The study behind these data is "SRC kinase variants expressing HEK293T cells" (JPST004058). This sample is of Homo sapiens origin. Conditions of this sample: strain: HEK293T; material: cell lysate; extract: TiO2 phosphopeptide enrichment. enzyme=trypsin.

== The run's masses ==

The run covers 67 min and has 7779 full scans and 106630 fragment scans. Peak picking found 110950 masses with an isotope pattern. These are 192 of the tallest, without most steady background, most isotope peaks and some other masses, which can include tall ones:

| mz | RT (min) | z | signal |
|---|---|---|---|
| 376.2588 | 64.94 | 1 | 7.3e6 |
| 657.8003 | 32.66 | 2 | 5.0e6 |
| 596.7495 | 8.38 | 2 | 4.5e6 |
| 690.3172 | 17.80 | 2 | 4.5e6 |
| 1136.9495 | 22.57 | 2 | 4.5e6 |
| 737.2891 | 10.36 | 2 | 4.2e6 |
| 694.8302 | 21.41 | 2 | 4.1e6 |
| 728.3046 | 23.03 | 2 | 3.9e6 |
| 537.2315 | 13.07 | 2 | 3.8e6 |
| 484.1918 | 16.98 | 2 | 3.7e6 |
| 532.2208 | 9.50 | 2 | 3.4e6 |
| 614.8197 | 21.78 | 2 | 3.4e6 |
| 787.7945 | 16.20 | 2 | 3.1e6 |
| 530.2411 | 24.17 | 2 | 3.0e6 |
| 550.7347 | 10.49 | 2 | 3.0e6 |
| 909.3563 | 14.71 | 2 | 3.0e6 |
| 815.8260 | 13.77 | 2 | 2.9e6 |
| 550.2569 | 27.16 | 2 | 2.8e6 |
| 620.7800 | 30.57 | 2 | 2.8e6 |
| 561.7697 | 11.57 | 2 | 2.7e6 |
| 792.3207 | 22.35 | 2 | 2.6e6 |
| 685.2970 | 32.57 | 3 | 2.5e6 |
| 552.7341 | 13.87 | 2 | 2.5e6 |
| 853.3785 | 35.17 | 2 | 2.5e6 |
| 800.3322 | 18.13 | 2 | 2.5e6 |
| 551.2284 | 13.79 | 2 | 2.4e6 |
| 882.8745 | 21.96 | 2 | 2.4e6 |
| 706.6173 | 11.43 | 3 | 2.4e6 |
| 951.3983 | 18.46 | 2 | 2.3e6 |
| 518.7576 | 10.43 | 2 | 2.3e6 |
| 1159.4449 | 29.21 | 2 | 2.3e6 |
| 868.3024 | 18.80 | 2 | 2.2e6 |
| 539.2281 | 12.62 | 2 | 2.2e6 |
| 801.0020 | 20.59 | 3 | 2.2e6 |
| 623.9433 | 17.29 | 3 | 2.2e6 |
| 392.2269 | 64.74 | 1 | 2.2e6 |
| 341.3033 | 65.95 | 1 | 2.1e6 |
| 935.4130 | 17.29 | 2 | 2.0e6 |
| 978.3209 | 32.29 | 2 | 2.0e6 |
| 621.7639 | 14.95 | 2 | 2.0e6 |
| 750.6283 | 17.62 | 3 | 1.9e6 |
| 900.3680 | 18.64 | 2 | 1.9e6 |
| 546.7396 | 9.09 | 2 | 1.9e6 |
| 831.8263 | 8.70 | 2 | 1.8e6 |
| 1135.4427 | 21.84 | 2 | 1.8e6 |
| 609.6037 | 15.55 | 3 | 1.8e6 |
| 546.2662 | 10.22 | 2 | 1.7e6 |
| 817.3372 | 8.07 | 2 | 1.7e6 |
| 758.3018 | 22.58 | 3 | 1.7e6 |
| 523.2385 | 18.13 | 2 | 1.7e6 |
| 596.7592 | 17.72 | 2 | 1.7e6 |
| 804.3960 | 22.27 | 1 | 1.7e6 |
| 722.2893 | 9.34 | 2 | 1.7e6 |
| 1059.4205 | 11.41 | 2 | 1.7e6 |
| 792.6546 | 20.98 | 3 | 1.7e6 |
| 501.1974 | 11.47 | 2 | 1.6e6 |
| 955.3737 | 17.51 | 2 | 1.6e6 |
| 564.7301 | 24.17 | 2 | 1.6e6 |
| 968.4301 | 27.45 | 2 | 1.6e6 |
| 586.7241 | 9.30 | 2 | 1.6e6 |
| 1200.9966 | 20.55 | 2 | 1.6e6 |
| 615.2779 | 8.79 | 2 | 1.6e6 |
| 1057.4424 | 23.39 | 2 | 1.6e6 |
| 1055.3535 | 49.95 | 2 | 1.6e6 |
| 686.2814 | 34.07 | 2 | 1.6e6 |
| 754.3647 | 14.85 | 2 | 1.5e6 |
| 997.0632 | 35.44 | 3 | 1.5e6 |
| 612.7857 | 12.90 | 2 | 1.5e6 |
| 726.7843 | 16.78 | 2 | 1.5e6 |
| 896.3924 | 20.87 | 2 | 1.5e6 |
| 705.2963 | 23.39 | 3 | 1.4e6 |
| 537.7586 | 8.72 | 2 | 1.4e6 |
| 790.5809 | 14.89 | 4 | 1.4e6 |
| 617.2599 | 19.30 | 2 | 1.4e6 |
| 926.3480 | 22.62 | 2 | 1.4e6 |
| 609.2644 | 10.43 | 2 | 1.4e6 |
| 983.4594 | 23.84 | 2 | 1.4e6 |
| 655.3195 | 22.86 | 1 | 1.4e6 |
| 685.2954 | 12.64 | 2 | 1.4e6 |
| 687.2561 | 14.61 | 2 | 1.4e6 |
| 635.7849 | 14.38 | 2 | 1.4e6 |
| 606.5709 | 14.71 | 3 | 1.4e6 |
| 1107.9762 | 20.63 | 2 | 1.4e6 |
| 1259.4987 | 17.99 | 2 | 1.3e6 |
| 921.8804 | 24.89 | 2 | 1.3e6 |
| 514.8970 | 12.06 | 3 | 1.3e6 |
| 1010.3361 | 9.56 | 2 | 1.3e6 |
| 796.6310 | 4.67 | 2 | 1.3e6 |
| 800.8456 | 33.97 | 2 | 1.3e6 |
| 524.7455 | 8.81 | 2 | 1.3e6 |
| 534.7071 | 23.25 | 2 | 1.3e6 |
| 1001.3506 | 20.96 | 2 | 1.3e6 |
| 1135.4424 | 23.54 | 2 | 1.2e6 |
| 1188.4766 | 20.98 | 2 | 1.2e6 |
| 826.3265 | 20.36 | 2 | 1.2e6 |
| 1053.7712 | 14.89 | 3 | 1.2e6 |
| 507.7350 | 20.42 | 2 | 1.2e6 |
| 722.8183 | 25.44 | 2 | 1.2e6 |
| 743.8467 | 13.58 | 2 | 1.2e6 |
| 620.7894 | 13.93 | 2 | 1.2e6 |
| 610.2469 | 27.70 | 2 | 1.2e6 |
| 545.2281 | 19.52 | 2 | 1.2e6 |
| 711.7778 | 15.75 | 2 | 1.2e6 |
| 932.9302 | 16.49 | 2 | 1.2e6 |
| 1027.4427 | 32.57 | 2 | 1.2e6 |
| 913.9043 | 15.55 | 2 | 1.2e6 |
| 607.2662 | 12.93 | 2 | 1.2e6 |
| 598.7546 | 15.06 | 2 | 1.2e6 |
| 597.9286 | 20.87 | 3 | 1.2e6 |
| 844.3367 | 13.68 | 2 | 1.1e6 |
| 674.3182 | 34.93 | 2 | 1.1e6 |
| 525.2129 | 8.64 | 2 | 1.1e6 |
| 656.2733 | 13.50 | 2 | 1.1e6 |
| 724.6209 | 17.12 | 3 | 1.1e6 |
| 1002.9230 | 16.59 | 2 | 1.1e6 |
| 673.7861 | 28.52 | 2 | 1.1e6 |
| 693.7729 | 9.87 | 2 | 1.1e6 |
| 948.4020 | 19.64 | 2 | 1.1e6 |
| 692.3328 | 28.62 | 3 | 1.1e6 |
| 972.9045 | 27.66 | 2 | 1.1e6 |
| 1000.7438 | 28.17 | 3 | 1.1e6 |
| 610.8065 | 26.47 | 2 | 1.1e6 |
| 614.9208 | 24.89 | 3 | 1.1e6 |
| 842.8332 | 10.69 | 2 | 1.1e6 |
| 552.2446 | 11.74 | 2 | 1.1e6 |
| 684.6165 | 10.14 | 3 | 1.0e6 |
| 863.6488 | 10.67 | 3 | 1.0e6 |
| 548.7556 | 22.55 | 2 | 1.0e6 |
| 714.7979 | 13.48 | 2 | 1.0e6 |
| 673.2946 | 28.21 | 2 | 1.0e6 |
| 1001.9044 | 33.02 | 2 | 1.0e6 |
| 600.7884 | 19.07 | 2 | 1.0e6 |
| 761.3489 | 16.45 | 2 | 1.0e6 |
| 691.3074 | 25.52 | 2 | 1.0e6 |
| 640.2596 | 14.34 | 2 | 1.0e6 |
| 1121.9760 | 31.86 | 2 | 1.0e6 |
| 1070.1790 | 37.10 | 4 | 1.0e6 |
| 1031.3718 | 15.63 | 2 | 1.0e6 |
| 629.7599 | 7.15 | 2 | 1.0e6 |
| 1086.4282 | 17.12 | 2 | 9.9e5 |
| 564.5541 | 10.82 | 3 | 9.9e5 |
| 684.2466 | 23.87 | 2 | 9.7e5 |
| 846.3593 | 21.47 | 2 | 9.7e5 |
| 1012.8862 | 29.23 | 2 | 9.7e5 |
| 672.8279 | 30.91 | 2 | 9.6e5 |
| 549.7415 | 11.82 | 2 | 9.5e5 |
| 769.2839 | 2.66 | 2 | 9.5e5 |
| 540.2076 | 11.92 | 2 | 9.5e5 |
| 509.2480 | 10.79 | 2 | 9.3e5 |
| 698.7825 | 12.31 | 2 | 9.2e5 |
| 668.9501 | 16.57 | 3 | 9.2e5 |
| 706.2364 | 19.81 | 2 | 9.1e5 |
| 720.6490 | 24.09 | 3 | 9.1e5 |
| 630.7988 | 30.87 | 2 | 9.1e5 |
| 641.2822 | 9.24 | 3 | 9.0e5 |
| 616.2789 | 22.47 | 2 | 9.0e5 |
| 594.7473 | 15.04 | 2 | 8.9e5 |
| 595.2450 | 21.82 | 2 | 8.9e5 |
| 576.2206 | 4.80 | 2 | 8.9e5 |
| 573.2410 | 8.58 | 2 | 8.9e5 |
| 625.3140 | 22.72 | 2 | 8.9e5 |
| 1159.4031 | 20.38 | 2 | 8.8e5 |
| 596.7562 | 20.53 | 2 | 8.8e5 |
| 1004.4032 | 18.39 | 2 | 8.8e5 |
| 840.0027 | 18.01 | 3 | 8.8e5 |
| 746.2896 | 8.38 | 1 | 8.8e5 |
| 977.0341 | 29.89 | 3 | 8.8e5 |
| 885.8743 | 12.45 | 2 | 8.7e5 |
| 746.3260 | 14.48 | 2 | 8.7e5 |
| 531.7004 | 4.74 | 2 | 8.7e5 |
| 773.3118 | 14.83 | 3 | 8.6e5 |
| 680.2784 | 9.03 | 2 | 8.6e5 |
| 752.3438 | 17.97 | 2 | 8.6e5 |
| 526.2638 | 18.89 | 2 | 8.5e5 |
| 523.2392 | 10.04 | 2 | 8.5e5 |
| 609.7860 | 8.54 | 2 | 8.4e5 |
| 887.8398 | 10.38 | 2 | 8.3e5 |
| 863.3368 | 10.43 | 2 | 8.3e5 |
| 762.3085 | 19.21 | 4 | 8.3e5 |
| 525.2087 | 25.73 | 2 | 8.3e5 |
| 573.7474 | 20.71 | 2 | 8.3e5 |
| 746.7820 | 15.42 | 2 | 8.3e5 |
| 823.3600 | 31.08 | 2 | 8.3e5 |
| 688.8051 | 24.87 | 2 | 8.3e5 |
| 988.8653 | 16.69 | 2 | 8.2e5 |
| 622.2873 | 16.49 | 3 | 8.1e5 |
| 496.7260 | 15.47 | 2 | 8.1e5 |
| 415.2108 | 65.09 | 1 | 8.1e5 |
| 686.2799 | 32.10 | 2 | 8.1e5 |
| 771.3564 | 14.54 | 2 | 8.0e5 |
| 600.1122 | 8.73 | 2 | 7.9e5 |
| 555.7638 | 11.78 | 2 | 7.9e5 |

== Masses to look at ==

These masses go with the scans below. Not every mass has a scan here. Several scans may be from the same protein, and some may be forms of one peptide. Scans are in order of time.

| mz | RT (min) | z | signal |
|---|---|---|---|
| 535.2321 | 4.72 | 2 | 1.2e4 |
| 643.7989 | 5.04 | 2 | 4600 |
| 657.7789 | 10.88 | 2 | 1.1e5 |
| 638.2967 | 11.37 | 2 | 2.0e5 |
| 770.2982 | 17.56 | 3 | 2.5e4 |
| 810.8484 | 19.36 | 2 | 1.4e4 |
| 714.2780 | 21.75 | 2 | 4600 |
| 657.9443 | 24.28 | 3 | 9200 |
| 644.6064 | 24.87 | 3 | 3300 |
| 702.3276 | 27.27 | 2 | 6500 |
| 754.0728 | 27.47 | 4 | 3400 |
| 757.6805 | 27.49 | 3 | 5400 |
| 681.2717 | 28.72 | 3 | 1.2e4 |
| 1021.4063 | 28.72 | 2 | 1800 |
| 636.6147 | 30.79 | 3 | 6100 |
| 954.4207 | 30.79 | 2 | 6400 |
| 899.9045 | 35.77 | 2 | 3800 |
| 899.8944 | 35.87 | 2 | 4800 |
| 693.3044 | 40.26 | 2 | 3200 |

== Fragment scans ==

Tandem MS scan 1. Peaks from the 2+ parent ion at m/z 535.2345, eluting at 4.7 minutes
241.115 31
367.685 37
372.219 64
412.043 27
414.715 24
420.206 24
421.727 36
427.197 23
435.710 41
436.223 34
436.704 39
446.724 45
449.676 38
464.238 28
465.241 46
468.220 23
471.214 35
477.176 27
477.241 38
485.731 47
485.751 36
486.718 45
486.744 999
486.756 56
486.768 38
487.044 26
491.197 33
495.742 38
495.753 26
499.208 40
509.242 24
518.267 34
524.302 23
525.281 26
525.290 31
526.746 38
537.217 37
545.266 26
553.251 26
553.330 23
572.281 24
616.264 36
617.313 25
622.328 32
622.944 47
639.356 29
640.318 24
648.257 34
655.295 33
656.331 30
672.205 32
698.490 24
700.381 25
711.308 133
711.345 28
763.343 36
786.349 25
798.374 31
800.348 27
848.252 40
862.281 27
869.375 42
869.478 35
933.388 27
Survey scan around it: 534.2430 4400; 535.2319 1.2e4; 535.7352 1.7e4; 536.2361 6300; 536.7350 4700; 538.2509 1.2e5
Likeliest peptide: EAASGTT[Phospho]PQK
ID confidence: 65%
Runners-up: EAASGT[Phospho]TPQK [25%]
Fragment assignments under the best match:
372.22 y3
421.73 y9-H3PO4^2
499.21 b6-H2O
711.31 y6
869.38 y8

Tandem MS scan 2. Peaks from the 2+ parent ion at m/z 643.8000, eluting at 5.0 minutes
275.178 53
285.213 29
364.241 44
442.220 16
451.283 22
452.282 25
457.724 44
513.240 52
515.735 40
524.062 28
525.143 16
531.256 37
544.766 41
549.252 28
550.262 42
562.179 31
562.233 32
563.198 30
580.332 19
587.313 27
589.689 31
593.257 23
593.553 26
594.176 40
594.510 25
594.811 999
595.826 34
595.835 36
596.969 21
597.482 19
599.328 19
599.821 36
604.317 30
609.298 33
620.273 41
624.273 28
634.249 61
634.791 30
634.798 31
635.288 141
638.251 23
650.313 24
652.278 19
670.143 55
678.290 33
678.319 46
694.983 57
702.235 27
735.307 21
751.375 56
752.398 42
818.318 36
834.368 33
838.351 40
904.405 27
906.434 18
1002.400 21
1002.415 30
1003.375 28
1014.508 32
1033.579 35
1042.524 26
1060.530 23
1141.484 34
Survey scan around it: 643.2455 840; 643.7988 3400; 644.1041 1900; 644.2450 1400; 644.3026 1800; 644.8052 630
Likeliest peptide: KRPS[Phospho]EGNYQK
ID confidence: 99%
Fragment assignments:
364.24 b3-H2O
451.28 b4-H3PO4
457.72 b8-H3PO4^2
549.25 b4
562.23 b9-NH3^2
594.81 parent-H3PO4^2
609.30 y5
634.79 parent-H2O^2
635.29 parent-NH3^2
678.29 b5
735.31 b6
751.38 b7-H3PO4
904.41 y8-H3PO4
1002.40 y8
1042.52 b9-H3PO4
1060.53 y9-H3PO4
1141.48 y9-NH3

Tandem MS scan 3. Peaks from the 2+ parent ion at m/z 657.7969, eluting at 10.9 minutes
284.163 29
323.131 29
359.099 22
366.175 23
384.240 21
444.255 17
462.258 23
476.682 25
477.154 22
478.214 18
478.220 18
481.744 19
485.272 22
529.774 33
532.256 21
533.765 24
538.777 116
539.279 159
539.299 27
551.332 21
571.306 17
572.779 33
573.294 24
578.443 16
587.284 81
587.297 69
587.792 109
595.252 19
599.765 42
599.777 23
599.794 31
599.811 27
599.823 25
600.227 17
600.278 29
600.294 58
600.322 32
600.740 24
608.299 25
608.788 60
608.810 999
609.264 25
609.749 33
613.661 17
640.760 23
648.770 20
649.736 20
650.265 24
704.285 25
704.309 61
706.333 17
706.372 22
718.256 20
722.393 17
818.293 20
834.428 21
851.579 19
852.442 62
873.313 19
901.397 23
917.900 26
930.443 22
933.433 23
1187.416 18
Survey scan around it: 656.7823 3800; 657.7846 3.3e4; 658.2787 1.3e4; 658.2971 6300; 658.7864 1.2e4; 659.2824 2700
Likeliest peptide: AS[Phospho]PQENGPAVHK
ID confidence: 99%
Fragment assignments:
366.18 b4-H3PO4
481.74 y9-NH3^2
529.77 y10-H2O^2
538.78 y10^2
551.33 y5
573.29 y11-H3PO4^2
608.81 parent-H3PO4^2
609.26 b6-H3PO4
722.39 y7
933.43 b10-H3PO4

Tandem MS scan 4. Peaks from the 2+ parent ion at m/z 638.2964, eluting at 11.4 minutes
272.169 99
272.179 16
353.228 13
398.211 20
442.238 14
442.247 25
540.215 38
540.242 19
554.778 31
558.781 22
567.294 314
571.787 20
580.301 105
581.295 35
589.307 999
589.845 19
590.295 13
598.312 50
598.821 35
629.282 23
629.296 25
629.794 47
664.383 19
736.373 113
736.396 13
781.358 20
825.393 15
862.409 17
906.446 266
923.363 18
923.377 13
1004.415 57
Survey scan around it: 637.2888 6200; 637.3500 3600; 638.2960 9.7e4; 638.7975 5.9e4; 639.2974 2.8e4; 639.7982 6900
Likeliest peptide: PVRPGGGDTS[Phospho]PR
ID confidence: 65%
Runners-up: anything else [35%]
Fragment assignments:
272.17 y2
353.23 b3
442.24 y4-H3PO4
540.22 y4
540.24 y10^2
589.31 parent-H3PO4^2
629.30 parent-H2O^2
736.37 b8
825.39 y9-H3PO4
906.45 b10-H3PO4
923.36 y9
1004.42 b10

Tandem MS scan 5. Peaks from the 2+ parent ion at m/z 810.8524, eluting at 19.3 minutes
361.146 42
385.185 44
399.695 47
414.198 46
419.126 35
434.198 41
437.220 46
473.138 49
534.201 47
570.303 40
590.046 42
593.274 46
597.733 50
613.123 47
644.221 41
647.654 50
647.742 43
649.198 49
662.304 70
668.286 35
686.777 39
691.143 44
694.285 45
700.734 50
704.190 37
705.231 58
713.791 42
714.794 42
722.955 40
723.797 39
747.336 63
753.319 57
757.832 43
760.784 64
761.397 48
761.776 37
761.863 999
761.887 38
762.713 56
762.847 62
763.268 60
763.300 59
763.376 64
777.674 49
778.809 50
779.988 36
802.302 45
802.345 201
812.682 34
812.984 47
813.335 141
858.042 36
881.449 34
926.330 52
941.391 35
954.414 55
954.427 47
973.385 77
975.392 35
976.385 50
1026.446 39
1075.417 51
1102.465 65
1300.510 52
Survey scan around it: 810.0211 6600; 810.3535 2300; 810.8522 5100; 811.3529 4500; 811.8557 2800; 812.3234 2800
Likeliest peptide: ASSRVS[Phospho]GSFPEDSSK
ID confidence: 35%
Runners-up: ASS[Phospho]RVSGSFPEDSSK [20%]; AS[Phospho]SRVSGSFPEDSSK [15%]; ASSRVSGS[Phospho]FPEDSSK [15%]
Fragment assignments under the best match:
385.19 b4-NH3
570.30 b6-H3PO4
662.30 y6
668.29 b6
694.29 b13^2
761.86 parent-H3PO4^2
802.35 parent-NH3^2
941.39 b9-H2O
1300.51 b12

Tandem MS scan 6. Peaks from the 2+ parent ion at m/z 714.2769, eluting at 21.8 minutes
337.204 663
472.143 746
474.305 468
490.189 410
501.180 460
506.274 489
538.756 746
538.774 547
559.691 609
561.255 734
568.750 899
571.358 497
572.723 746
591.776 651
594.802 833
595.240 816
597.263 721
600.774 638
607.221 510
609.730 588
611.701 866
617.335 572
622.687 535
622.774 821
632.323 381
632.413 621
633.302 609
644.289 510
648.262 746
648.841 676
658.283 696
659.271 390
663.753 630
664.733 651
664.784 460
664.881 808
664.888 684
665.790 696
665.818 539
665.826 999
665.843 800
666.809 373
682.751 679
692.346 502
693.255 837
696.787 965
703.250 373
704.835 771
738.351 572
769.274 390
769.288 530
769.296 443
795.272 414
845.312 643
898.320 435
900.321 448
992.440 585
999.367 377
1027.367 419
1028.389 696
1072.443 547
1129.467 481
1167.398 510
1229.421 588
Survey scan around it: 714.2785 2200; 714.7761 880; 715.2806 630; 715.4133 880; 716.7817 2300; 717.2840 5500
Likeliest peptide: TPMAEEYSEY[Phospho]K
ID confidence: 55%
Runners-up: TPMAEEY[Phospho]SEYK [35%]
Fragment assignments under the best match:
501.18 y3-H2O
659.27 b6
663.75 y10^2
769.27 y5
898.32 y6
1027.37 y7
1229.42 y9

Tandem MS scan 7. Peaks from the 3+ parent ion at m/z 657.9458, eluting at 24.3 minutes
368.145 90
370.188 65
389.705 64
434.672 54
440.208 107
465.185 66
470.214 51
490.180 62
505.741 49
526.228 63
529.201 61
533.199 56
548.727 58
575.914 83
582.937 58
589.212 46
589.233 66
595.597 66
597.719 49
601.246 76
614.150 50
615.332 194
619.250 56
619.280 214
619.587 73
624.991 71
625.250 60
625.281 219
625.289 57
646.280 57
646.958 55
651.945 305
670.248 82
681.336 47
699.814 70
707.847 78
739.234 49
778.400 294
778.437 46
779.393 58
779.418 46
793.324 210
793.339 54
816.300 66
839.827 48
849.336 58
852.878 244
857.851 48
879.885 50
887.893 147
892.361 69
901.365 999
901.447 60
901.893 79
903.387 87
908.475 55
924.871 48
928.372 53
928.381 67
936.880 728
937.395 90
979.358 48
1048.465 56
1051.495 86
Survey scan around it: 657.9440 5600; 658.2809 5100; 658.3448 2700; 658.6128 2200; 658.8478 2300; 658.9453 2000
Likeliest peptide: VASETHS[Phospho]EGSEYEELPK
ID confidence: 85%
Runners-up: VASETHSEGS[Phospho]EYEELPK [10%]
Fragment assignments under the best match:
389.71 y6^2
533.20 b10^2
548.73 b11-H3PO4^2
597.72 b11^2
601.25 y15^3
615.33 y5
625.28 y11-H3PO4^2
625.29 b6
651.95 parent-H2O^3
670.25 b12-H2O^2
778.40 y6
793.32 y13^2
849.34 y14-NH3^2
857.85 y14^2
887.89 y16-H3PO4^2
892.36 y15-H2O^2
901.37 y15^2
928.37 y16-NH3^2
936.88 y16^2
1051.50 y9

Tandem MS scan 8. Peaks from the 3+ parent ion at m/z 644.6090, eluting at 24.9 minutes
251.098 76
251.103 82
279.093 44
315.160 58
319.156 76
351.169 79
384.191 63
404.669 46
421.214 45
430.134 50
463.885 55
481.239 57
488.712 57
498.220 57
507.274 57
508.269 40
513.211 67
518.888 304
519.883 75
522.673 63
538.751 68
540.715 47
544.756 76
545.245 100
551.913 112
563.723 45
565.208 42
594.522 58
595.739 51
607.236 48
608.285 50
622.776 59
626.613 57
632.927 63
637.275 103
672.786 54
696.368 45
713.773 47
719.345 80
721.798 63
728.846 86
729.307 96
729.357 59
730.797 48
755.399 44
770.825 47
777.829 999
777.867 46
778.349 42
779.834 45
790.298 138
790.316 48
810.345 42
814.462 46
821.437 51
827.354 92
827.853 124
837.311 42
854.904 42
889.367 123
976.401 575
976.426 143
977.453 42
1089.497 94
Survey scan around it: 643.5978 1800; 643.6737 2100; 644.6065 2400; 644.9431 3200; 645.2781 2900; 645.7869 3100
Likeliest peptide: DYVPDSY[Phospho]RHPDAFGGR
ID confidence: 85%
Runners-up: anything else [15%]
Fragment assignments:
251.10 a2
279.09 b2
351.17 y7-H2O^2
507.27 y5
518.89 y13^3
551.91 y14^3
607.24 b9^2
719.35 y7
729.31 y12^2
777.83 y13^2
827.35 y14^2
827.85 y14^2+i

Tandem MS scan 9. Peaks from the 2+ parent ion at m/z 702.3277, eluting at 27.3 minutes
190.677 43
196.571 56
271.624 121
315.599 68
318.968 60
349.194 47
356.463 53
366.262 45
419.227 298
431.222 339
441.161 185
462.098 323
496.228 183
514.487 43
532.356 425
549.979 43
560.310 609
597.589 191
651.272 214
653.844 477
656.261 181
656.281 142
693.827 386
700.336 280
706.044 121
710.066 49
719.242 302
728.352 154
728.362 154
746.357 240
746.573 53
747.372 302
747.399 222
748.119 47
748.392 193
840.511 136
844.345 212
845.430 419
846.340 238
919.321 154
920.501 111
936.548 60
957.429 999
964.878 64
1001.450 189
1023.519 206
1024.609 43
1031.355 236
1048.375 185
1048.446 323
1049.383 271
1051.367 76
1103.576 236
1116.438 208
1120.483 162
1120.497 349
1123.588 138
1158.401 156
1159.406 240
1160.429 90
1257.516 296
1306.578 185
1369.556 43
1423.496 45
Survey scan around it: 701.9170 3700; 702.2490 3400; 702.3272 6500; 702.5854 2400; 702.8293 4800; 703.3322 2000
Likeliest peptide: PSVYLSTPSSAS[Phospho]K
ID confidence: 35%
Runners-up: PSVYLSTPSS[Phospho]ASK [30%]; PSVYLSTPS[Phospho]SASK [30%]
Fragment assignments under the best match:
560.31 b5
656.26 y6
746.36 y8-H3PO4
748.39 b7
844.35 y8
845.43 b8
957.43 y9
1120.50 y10
1257.52 b12
1306.58 y12

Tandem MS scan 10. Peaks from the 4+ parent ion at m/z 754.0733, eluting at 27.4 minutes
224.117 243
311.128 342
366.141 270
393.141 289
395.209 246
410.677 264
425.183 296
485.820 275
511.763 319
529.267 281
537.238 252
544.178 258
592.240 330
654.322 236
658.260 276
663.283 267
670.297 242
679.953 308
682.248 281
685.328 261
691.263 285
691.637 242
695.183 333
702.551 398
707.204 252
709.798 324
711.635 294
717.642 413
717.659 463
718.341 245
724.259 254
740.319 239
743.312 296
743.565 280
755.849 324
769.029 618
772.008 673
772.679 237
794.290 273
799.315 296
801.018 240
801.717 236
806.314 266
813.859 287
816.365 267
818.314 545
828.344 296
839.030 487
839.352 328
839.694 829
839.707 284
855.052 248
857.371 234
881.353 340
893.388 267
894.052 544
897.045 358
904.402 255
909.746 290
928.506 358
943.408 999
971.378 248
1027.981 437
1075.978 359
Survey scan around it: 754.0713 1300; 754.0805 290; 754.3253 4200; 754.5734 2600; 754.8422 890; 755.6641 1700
Likeliest peptide: GMFYNSY[Phospho]PQQDGKSDGTETSTNLHQK
ID confidence: 15%
Runners-up: GMFYNSYPQQDGKS[Phospho]DGTETSTNLHQK [15%]; GMFY[Phospho]NSYPQQDGKSDGTETSTNLHQK [10%]; GMFYNSYPQQDGKSDGT[Phospho]ETSTNLHQK [5%]; anything else [55%]
Fragment assignments under the best match:
395.21 y3-NH3
529.27 y9^2
670.30 y23^4
772.01 y20^3
801.02 y21^3
839.03 y22^3
893.39 y23^3

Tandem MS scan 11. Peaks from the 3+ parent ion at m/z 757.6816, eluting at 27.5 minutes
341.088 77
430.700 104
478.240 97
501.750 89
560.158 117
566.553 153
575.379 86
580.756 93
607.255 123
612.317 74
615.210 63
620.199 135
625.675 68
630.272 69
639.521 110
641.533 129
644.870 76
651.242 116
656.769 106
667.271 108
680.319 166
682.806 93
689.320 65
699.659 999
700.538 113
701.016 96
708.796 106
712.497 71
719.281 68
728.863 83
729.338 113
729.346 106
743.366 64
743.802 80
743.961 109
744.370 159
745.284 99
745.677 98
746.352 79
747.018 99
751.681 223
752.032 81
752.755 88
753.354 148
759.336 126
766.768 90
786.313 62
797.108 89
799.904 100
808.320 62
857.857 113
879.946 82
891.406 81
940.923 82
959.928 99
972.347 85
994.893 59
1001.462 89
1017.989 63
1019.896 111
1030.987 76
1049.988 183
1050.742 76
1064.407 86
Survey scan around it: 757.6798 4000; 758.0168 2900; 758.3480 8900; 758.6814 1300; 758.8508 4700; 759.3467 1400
Likeliest peptide: SSPY[Phospho]GTLKPEEM[Oxidation]SGPGLAEPK
ID confidence: 80%
Runners-up: SS[Phospho]PYGTLKPEEM[Oxidation]SGPGLAEPK [5%]; anything else [15%]
Fragment assignments under the best match:
501.75 y10^2
699.66 y19^3
708.80 b12^2
743.37 y14^2
743.80 b13-NH3^2
751.68 parent-H2O^3
786.31 b7
799.90 y15^2
857.86 b16^2
940.92 b18-H2O^2

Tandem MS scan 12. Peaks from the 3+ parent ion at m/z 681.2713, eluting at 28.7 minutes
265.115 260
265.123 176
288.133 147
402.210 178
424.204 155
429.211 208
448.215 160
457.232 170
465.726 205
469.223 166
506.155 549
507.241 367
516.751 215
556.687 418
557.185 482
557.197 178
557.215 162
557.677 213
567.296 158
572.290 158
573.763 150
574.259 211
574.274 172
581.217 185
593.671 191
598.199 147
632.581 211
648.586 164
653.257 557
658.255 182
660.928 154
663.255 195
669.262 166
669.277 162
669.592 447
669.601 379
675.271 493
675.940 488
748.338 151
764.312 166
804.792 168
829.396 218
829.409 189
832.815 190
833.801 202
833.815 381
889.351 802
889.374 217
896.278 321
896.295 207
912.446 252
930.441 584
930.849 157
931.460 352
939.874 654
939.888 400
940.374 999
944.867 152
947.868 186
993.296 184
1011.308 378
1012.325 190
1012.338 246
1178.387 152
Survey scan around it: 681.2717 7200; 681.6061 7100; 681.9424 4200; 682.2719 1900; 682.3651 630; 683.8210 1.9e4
Likeliest peptide: YTIGHAWTTDY[Phospho]GC[Carbamidomethyl]SDSK
ID confidence: 99%
Fragment assignments:
265.12 b2
288.13 int. WT
465.73 b8^2
506.16 y8^2
507.24 b9-H2O^2
556.69 y9^2
557.19 y9^2+i
572.29 b5
573.76 b10^2
574.26 b10^2+i
598.20 y10-H2O^2
653.26 y6
675.27 parent-H2O^3
829.40 b7
832.82 y14^2
889.35 y15^2
896.28 y7
912.45 b8-H2O
930.44 b8
930.85 y16-H2O^2
939.87 y16^2
940.37 y16^2+i
993.30 y8-H2O
1011.31 y8

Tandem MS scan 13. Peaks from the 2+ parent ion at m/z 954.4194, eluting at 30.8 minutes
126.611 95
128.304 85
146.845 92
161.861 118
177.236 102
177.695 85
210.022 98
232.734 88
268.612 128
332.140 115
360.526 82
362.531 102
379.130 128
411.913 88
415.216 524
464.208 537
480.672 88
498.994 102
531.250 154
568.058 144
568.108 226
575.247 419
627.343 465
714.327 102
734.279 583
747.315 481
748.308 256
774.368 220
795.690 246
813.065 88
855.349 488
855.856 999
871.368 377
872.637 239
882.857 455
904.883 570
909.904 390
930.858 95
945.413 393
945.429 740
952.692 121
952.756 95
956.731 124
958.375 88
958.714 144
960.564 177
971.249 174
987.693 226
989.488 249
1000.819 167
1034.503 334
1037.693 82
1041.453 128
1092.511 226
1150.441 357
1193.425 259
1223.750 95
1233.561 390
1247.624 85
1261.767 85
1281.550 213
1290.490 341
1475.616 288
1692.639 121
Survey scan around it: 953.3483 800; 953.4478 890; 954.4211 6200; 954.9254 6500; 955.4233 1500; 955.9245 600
Likeliest peptide: VVESPDFSKDEDY[Phospho]LGK
ID confidence: 90%
Fragment assignments:
415.22 b4
747.32 y12^2
774.37 b7
855.35 y14^2
855.86 y14^2+i
904.88 y15^2
945.41 parent-H2O^2
989.49 b9
1233.56 b11
1281.55 y10
1475.62 y12-H2O
1692.64 y14-NH3

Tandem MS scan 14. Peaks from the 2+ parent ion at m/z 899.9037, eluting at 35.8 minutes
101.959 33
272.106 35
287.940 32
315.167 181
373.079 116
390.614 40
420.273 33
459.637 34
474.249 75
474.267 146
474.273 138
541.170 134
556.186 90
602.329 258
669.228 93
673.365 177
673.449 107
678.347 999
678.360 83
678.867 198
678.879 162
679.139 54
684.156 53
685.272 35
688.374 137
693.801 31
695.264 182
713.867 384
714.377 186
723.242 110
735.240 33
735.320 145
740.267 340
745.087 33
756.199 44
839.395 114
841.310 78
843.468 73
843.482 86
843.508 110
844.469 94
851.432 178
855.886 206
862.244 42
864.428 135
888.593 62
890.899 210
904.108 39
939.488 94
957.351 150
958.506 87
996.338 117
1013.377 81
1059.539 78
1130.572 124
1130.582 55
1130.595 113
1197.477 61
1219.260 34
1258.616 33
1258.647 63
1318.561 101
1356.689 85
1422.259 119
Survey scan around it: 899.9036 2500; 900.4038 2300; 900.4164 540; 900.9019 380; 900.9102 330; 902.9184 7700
Likeliest peptide: Y[Phospho]EAPQATDGLAGALDAR
ID confidence: 99%
Fragment assignments:
373.08 b2
474.27 y4
541.17 b4
602.33 y6
669.23 b5
673.37 y7
678.35 y14^2
713.87 y15^2
723.24 b6-NH3
740.27 b6
841.31 b7
843.47 y9
890.90 parent-H2O^2
958.51 y10
996.34 b9-NH3
1013.38 b9
1059.54 y11
1130.58 y12
1197.48 b11
1258.65 y13

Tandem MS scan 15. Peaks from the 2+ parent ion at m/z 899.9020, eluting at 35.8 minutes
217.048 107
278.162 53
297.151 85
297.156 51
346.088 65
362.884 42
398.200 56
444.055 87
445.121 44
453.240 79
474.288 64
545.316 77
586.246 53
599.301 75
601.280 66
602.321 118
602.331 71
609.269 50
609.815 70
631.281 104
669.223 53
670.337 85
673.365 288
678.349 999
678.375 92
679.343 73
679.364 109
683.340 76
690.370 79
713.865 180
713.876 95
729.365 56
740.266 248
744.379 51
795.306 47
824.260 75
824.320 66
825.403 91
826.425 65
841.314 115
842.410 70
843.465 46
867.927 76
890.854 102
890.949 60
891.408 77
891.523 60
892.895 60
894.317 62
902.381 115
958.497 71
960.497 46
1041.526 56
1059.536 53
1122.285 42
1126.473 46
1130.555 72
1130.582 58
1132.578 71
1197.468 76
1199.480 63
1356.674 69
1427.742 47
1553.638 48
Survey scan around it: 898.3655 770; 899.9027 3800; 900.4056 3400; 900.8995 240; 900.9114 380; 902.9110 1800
The same precursor as scan 14 and at about the same time. Shared peaks include scan 14's y6, y7, y9, y10, y11, y12, y14^2 and y15^2.
Likeliest peptide: Y[Phospho]EAPQATDGLAGALDAR
ID confidence: 99%
Fragment assignments:
297.16 int. APQ
398.20 int. PQAT
602.32 y6
669.22 b5
673.37 y7
678.35 y14^2
713.87 y15^2
740.27 b6
841.31 b7
843.47 y9
891.41 parent-NH3^2
958.50 y10
1041.53 y11-H2O
1059.54 y11
1130.58 y12
1197.47 b11
1553.64 b15

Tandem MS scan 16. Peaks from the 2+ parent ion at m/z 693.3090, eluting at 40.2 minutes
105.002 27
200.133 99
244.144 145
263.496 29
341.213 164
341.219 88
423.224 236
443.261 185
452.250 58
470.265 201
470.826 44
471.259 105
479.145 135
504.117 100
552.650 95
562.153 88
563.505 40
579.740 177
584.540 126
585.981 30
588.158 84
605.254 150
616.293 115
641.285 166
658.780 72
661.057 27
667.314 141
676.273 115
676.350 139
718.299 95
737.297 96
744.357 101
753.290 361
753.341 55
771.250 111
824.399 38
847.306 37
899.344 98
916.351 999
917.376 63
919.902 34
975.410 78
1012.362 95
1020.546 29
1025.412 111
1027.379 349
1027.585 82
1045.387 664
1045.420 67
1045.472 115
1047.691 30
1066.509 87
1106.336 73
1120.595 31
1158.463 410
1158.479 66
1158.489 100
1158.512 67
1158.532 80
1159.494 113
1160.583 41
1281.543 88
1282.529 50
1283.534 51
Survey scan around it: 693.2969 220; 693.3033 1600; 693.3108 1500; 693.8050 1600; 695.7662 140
Likeliest peptide: NLLEYSY[Phospho]FEK
ID confidence: 95%
Fragment assignments:
341.22 b3
423.22 y3
452.25 b4-H2O
470.27 b4
579.74 y8^2
616.29 b5-NH3
753.29 y5
916.35 y6
1027.38 y7-H2O
1045.39 y7
1158.48 y8

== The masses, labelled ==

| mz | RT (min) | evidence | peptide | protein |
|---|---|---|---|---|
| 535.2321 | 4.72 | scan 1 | EAASGTT[Phospho]PQK (site uncertain) | TCOF1 |
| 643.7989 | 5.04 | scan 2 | KRPS[Phospho]EGNYQK | FBXW11 (or a close relative) |
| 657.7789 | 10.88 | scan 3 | AS[Phospho]PQENGPAVHK | PRRC2B |
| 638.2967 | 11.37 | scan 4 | PVRPGGGDTS[Phospho]PR (uncertain) | PRRC2B, if the peptide is right |
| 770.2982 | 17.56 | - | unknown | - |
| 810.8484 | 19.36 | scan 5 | ASSRVS[Phospho]GSFPEDSSK (site uncertain) | STX7 |
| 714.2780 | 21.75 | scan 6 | TPMAEEYSEY[Phospho]K (site uncertain) | FAM13A |
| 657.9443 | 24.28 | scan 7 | VASETHS[Phospho]EGSEYEELPK (site uncertain) | PRRC2B |
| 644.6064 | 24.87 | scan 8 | DYVPDSY[Phospho]RHPDAFGGR | PRRC2B |
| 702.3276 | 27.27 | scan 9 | PSVYLSTPSSAS[Phospho]K (site uncertain) | CD2AP |
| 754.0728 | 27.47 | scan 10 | GMFYNSY[Phospho]PQQDGKSDGTETSTNLHQK (only a guess) | PREP, if the peptide is right |
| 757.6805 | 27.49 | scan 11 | SSPY[Phospho]GTLKPEEM[Oxidation]SGPGLAEPK (site uncertain) | PRRC2B |
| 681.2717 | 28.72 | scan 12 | YTIGHAWTTDY[Phospho]GC[Carbamidomethyl]SDSK | PREP |
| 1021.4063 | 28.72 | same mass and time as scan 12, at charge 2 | YTIGHAWTTDY[Phospho]GC[Carbamidomethyl]SDSK | PREP |
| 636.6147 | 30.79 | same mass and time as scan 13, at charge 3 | VVESPDFSKDEDY[Phospho]LGK | SEC23IP |
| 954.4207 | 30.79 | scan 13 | VVESPDFSKDEDY[Phospho]LGK | SEC23IP |
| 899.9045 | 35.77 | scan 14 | Y[Phospho]EAPQATDGLAGALDAR | TOM1 |
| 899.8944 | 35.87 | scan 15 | Y[Phospho]EAPQATDGLAGALDAR | TOM1 |
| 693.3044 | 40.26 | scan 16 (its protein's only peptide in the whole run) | NLLEYSY[Phospho]FEK | ZNF738 (rests on one peptide) |

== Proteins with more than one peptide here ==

- Scans 3, 7, 8 and 11: 4 peptides of Protein PRRC2B (PRRC2B, Q5JSZ5). These scans cover residues 562-573, 1130-1146, 1254-1269 and 1690-1710 of its 2229 residues. Scan 4 may belong here too.